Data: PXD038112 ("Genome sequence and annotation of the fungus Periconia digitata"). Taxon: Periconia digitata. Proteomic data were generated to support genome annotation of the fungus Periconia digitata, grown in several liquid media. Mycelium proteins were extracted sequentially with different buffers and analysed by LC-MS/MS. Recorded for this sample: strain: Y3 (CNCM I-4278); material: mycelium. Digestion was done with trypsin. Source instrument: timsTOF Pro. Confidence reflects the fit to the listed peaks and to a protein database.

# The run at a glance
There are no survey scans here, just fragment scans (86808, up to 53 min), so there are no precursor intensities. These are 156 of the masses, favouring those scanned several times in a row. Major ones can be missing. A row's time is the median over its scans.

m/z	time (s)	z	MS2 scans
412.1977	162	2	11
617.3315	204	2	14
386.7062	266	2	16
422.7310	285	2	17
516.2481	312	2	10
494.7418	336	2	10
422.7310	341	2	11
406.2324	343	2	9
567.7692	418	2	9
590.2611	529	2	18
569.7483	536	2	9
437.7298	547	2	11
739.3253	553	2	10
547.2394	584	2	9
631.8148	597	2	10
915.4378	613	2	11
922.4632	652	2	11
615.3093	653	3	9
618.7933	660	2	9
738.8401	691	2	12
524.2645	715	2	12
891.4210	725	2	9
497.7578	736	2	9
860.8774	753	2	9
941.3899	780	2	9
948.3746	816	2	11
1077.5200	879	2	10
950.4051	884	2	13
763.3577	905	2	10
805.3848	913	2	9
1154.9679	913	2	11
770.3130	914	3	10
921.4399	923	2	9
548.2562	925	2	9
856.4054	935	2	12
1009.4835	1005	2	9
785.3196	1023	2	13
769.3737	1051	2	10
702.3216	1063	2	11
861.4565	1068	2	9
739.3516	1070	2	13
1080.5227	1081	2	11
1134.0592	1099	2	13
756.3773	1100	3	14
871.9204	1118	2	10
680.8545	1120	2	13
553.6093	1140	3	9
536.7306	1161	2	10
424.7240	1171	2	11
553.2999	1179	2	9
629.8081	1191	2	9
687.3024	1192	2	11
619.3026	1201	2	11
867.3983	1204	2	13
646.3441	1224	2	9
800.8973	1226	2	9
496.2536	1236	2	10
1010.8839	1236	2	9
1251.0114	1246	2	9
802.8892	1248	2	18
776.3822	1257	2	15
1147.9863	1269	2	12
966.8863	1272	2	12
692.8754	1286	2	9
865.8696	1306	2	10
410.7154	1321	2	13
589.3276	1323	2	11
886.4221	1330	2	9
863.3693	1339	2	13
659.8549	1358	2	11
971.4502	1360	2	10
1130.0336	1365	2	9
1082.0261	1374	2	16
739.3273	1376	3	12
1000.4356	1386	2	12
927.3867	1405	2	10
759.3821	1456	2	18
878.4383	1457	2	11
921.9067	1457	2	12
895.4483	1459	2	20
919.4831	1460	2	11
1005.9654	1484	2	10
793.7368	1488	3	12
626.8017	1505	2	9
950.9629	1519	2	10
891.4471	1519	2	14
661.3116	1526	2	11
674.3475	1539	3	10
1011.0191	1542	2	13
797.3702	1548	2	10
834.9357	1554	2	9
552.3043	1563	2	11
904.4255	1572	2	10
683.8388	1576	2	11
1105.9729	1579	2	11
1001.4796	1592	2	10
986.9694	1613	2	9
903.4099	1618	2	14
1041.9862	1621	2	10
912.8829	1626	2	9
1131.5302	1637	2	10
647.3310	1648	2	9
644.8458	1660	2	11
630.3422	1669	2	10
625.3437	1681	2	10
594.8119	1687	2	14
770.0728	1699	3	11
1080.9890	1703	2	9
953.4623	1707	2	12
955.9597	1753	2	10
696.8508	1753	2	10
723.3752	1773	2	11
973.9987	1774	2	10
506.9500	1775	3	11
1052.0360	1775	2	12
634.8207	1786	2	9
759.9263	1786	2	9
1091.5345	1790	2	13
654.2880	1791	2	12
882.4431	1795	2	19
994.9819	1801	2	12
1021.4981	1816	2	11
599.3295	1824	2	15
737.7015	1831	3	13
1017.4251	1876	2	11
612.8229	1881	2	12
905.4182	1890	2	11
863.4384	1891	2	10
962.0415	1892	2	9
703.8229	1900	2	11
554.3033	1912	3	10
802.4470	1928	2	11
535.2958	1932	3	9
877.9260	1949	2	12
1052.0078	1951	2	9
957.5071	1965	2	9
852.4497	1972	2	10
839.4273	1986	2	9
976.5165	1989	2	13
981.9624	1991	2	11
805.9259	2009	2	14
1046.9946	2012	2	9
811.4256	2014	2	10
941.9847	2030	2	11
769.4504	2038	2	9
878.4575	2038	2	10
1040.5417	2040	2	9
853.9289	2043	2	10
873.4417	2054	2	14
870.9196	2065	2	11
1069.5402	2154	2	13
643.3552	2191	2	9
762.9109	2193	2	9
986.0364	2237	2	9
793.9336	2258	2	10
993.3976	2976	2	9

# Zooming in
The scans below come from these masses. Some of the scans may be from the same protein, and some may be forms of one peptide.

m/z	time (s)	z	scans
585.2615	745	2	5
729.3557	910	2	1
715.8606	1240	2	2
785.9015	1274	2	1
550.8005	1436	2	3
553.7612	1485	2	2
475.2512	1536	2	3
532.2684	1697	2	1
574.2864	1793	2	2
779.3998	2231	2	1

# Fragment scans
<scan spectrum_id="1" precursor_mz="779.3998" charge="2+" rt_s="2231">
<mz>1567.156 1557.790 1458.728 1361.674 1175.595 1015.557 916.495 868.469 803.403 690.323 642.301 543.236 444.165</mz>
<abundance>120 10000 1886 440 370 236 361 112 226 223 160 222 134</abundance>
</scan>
Peak identities:
444.165 int. PWC[+57.0215]
543.236 b4
642.301 b5
690.323 y6
803.403 y7
868.469 b7
916.495 y8
1015.557 y9
1175.595 y10
1361.674 y11
1458.728 y12
1557.790 precursor
Best match: VPWC[+57.0215]VILGEDELK 99%
Protein: Histidine--tRNA ligase, mitochondrial (PDIGIT_LOCUS773, A0A9W4U3L9)

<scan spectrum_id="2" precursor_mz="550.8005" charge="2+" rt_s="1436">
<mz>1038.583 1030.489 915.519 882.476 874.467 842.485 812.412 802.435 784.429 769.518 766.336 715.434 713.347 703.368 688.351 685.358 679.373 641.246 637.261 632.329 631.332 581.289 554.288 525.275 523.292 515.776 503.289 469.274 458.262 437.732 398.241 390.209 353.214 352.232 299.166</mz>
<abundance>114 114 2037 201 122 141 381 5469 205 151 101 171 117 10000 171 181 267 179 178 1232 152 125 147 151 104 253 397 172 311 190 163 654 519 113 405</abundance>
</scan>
Peak identities:
299.166 b3
390.209 y3
398.241 b4
458.262 y8++
469.274 b5
503.289 y4
581.289 b6-NH3
632.329 y5
685.358 y6-H2O
703.368 y6
784.429 y7-H2O
802.435 y7
915.519 y8
Best match: ANLVAELQSR 99%
Protein: Histidine--tRNA ligase, mitochondrial (PDIGIT_LOCUS773, A0A9W4U3L9)

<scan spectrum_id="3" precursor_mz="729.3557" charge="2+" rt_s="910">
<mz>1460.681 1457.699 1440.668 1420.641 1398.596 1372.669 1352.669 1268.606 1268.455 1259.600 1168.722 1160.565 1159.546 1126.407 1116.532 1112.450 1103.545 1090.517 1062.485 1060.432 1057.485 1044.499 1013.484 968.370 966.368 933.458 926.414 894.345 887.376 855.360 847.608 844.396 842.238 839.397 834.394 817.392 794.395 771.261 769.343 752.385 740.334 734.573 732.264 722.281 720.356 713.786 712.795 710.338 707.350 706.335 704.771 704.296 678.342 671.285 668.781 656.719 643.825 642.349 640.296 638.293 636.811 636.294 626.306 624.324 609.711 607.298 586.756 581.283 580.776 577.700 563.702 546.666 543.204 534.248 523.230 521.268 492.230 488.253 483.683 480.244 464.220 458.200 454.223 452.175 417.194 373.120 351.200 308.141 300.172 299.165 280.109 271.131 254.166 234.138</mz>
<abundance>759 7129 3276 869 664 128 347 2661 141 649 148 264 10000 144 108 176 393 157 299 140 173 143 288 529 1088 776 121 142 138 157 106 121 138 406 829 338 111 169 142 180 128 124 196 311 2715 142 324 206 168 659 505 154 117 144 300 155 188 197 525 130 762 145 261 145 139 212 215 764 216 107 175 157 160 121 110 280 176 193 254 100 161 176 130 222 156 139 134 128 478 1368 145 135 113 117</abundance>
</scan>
Peak identities:
234.138 y2
299.165 b3
454.223 int. PEVQ
523.230 y10-NH3++
607.298 b6-NH3
624.324 b6
636.811 y12++
706.335 y7
720.356 precursor-H2O++
752.385 b7
834.394 y8
933.458 y9
1044.499 y10-H2O
1062.485 y10
1159.546 y11
1457.699 precursor
Best match: QGIPEVQANESASK 75%
Protein: Histidine--tRNA ligase, mitochondrial (PDIGIT_LOCUS773, A0A9W4U3L9), if the peptide is right

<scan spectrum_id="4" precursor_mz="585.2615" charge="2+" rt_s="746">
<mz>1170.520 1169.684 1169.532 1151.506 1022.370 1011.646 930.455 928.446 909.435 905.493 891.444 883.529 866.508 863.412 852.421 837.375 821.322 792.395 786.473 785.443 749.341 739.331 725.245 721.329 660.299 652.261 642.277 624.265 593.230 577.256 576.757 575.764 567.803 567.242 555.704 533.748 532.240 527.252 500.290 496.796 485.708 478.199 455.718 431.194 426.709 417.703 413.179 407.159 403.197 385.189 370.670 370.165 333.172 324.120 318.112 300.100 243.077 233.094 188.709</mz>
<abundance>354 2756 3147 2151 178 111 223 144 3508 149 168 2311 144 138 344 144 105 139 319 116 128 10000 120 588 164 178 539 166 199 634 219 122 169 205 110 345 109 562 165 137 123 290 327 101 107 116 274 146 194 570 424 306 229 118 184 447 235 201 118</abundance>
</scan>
Peak identities:
233.094 a2
243.077 b2-H2O
300.100 b3-H2O
318.112 b3
333.172 y3
370.165 y7++
403.197 a4
413.179 b4-H2O
417.703 y8-H2O++
426.709 y8++
431.194 b4
478.199 int. PDGHA
527.252 y5
576.757 precursor-NH3++
593.230 int. PDGHAD
624.265 y6-H2O
642.277 y6
721.329 y7-H2O
739.331 y7
852.421 y8
891.444 y9-H2O
909.435 y9
Best match: EMGLPDGHADK 99%
Protein: Histidine--tRNA ligase, mitochondrial (PDIGIT_LOCUS773, A0A9W4U3L9)

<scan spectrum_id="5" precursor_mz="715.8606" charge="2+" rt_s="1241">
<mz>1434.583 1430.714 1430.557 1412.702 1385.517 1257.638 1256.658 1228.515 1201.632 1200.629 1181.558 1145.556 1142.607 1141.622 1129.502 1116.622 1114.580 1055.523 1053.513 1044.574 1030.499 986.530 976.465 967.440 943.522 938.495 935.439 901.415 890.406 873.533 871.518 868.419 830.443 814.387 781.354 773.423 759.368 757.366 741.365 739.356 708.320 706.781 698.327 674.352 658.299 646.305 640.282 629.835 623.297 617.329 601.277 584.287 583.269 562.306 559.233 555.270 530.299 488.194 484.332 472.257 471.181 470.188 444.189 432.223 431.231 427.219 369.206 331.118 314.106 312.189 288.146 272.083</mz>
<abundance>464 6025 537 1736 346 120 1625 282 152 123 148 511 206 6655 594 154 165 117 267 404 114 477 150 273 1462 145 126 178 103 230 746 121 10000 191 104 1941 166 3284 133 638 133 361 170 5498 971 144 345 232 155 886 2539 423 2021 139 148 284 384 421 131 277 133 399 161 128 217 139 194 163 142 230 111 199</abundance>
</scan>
Peak identities:
272.083 b3-H2O
312.189 int. PTI
431.231 y5
470.188 b5-H2O
488.194 b5
530.299 y6
562.306 y13-H2O++
583.269 b6-H2O
601.277 b6
617.329 y7
640.282 b7-H2O
658.299 b7
674.352 y8
739.356 b8-H2O
757.366 b8
773.423 y9
814.387 b9
830.443 y10
901.415 b10
943.522 y11
1044.574 y12
1053.513 b12-H2O
1141.622 y13
1181.558 b14-H2O
1256.658 y14
1430.714 precursor
Best match: SSDPTIGVGSVAAGGR 99%
Protein: Histidine--tRNA ligase, mitochondrial (PDIGIT_LOCUS773, A0A9W4U3L9)

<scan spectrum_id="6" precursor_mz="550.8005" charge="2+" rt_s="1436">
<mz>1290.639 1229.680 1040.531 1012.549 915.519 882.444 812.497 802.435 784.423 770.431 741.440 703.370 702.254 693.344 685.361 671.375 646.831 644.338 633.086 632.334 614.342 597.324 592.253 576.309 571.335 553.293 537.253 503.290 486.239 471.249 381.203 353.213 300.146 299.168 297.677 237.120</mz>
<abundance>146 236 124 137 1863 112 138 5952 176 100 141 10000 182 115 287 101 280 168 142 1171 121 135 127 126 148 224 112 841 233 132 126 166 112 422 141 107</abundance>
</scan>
Same precursor as scan 2 and at about the same time. Recurring here: that scan's b3, y4, y5, y6, y7 and y8.
Peak identities:
299.168 b3
503.290 y4
632.334 y5
685.361 y6-H2O
703.370 y6
784.423 y7-H2O
802.435 y7
915.519 y8
Best match: ANLVAELQSR 99%
Protein: Histidine--tRNA ligase, mitochondrial (PDIGIT_LOCUS773, A0A9W4U3L9)

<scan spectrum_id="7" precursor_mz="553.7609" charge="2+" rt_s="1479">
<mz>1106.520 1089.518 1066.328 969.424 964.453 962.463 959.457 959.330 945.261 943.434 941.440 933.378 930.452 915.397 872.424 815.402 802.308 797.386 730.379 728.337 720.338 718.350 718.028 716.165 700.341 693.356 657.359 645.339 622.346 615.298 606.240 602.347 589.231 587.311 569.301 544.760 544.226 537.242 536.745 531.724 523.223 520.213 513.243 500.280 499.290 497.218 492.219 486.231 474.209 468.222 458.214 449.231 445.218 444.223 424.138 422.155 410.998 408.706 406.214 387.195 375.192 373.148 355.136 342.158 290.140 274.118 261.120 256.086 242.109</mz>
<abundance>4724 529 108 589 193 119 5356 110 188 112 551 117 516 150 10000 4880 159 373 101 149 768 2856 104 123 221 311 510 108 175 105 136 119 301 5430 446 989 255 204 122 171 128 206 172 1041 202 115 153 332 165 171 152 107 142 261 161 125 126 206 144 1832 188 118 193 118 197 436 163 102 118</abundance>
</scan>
Peak identities:
274.118 b3-H2O
387.195 y3
500.280 y4
544.760 precursor-H2O++
569.301 y5-H2O
587.311 y5
700.341 y6-H2O
718.350 y6
720.338 b7
797.386 y7-H2O
815.402 y7
872.424 y8
941.440 y9-H2O
959.457 y9
1106.520 precursor
Best match: FSGPMSLPDR 99%
Protein: Histidine--tRNA ligase, mitochondrial (PDIGIT_LOCUS773, A0A9W4U3L9)

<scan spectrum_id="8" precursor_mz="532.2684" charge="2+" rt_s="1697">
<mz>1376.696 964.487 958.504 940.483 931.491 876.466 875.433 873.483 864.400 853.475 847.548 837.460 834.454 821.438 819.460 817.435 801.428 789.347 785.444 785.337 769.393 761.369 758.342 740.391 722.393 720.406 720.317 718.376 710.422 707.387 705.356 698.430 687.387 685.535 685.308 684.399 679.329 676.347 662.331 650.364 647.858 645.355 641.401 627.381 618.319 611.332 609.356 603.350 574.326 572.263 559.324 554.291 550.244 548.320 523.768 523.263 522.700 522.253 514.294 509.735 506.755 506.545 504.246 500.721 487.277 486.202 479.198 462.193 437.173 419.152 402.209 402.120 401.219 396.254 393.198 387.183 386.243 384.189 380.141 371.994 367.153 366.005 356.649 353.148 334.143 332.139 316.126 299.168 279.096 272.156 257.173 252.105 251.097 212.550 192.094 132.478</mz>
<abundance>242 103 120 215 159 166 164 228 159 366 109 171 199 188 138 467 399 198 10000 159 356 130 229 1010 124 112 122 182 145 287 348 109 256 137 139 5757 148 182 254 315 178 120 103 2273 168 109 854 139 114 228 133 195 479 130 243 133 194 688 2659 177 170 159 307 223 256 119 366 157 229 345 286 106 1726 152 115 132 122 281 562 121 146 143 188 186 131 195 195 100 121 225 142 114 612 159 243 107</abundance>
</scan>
Peak identities:
251.097 a2
272.156 int. TGL
279.096 b2
380.141 b3
384.189 y3-NH3
401.219 y3
419.152 b4-H2O
437.173 b4
514.294 y4
522.253 a5
523.263 precursor-H2O++
523.768 precursor-NH3++
550.244 b5
609.356 y5-H2O
627.381 y5
684.399 y6
785.444 y7
931.491 y8-NH3
Best match: DYTGLLPER 99%
Protein: Histidine--tRNA ligase, mitochondrial (PDIGIT_LOCUS773, A0A9W4U3L9)

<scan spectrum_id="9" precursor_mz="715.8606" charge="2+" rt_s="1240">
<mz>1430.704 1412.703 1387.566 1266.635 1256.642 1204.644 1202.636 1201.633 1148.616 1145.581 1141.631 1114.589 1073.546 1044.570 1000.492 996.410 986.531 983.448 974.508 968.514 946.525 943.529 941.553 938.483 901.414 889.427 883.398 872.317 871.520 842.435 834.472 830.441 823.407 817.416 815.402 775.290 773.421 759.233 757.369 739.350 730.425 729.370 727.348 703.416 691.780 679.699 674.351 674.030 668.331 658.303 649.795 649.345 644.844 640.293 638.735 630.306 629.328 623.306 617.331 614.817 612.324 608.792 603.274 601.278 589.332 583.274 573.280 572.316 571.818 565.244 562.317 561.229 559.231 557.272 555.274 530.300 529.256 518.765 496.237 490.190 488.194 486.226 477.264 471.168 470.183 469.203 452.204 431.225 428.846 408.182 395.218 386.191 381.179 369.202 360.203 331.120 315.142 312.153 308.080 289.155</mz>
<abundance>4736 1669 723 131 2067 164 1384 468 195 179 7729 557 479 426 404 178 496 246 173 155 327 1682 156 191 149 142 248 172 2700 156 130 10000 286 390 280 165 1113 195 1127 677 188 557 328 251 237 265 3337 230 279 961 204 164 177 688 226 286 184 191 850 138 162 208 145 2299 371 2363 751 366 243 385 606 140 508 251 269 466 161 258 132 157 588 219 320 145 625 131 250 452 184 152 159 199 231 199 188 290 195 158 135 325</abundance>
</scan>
Same precursor as scan 5 and at about the same time. Recurring here: scan 5's y7, y8, y9, y10, y11, y12, y13 and y14.
Peak identities:
289.155 y3
360.203 y4
431.225 y5
470.183 b5-H2O
488.194 b5
530.300 y6
562.317 y13-H2O++
573.280 a6
583.274 b6-H2O
601.278 b6
617.331 y7
630.306 a7
640.293 b7-H2O
658.303 b7
674.351 y8
729.370 a8
739.350 b8-H2O
757.369 b8
773.421 y9
830.441 y10
883.398 b10-H2O
901.414 b10
943.529 y11
1000.492 b11
1044.570 y12
1141.631 y13
1256.642 y14
1430.704 precursor
Best match: SSDPTIGVGSVAAGGR 99%
Protein: Histidine--tRNA ligase, mitochondrial (PDIGIT_LOCUS773, A0A9W4U3L9)
Likely also present: VESQDPALLSATAK (2+), giving y5 477.264, b5 559.231, y9 871.520, y12 1201.633

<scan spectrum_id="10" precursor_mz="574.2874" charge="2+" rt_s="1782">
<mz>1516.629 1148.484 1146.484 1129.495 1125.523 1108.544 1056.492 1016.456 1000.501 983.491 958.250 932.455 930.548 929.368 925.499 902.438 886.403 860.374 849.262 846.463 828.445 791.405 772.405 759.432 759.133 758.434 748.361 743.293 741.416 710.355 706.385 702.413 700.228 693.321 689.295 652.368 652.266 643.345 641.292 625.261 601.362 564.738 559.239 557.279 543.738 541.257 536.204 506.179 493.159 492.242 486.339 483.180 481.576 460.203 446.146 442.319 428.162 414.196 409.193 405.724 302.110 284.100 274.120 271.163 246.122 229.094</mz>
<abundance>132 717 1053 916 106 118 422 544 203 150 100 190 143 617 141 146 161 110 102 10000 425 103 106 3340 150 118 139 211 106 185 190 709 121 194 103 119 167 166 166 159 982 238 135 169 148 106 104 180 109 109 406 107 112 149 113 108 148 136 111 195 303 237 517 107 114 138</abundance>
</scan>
Peak identities:
274.120 a2
284.100 b2-H2O
302.110 b2
428.162 b4-H2O
486.339 y4
601.362 y5
702.413 y6
741.416 y7-H2O
743.293 b7-H2O
759.432 y7
828.445 y8-H2O
846.463 y8
860.374 b8
Best match: DWSGTDVVLR 99%
Protein: Histidine--tRNA ligase, mitochondrial (PDIGIT_LOCUS773, A0A9W4U3L9)

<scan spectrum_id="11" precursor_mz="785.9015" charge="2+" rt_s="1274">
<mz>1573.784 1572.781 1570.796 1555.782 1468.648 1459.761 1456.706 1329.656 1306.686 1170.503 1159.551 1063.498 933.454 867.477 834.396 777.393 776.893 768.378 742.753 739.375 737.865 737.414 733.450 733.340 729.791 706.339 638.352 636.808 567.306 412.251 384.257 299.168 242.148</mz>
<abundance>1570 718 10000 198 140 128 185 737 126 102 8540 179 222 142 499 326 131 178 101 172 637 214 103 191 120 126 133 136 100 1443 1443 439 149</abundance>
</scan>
Peak identities:
242.148 b2
299.168 b3
384.257 a4
412.251 b4
636.808 y12++
638.352 b6
706.339 y7
737.414 b7
776.893 precursor-H2O++
777.393 precursor-NH3++
834.396 y8
933.454 y9
1159.551 y11
1329.656 y13
1570.796 precursor
Best match: LQGIPEVQANESASK 90%
Protein: Histidine--tRNA ligase, mitochondrial (PDIGIT_LOCUS773, A0A9W4U3L9)

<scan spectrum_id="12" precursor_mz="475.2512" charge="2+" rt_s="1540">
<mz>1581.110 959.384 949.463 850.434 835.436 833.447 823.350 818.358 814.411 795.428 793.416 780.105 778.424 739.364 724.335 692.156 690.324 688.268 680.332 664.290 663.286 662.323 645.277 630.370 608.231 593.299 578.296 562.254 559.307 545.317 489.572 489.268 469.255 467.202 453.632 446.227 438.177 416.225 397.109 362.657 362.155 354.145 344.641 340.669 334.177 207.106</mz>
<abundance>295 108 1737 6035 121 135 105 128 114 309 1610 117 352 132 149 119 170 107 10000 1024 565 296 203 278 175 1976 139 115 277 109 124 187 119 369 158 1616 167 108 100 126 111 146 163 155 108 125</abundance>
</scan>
Peak identities:
340.669 y6++
446.227 y4
593.299 y5
662.323 y6-H2O
680.332 y6
793.416 y7
850.434 y8
Best match: VGISFGVDR 99%
Protein: Histidine--tRNA ligase, mitochondrial (PDIGIT_LOCUS773, A0A9W4U3L9)

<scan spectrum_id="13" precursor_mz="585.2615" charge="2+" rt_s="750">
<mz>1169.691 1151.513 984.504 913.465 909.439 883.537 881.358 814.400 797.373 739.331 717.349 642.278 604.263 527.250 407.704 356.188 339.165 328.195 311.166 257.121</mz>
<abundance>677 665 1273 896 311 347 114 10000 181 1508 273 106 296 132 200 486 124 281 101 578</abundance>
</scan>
Same precursor as scan 4 and at about the same time. The peaks in common include scan 4's y5, y6, y7 and y9.
Peak identities:
527.250 y5
642.278 y6
739.331 y7
909.439 y9
Best match: EMGLPDGHADK 90%
Protein: Histidine--tRNA ligase, mitochondrial (PDIGIT_LOCUS773, A0A9W4U3L9)

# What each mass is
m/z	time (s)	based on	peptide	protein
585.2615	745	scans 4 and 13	EMGLPDGHADK	Histidine--tRNA ligase, mitochondrial (A0A9W4U3L9)
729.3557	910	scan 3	QGIPEVQANESASK (uncertain)	Histidine--tRNA ligase, mitochondrial (A0A9W4U3L9), if the peptide is right
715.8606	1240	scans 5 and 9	SSDPTIGVGSVAAGGR	Histidine--tRNA ligase, mitochondrial (A0A9W4U3L9)
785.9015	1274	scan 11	LQGIPEVQANESASK	Histidine--tRNA ligase, mitochondrial (A0A9W4U3L9)
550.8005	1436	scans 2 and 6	ANLVAELQSR	Histidine--tRNA ligase, mitochondrial (A0A9W4U3L9)
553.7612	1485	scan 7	FSGPMSLPDR	Histidine--tRNA ligase, mitochondrial (A0A9W4U3L9)
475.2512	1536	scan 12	VGISFGVDR	Histidine--tRNA ligase, mitochondrial (A0A9W4U3L9)
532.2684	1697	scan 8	DYTGLLPER	Histidine--tRNA ligase, mitochondrial (A0A9W4U3L9)
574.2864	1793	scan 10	DWSGTDVVLR	Histidine--tRNA ligase, mitochondrial (A0A9W4U3L9)
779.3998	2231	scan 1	VPWC[+57.0215]VILGEDELK	Histidine--tRNA ligase, mitochondrial (A0A9W4U3L9)

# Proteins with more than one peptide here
- Scans 1, 2, 4, 5, 6, 7, 8, 9, 10, 11, 12 and 13: 9 peptides of Histidine--tRNA ligase, mitochondrial (PDIGIT_LOCUS773, A0A9W4U3L9). These scans cover residues 96-105, 317-331, 404-419, 435-443, 474-482, 518-530, 538-548 and 556-575 of its 578 residues. Scan 3 may belong here too.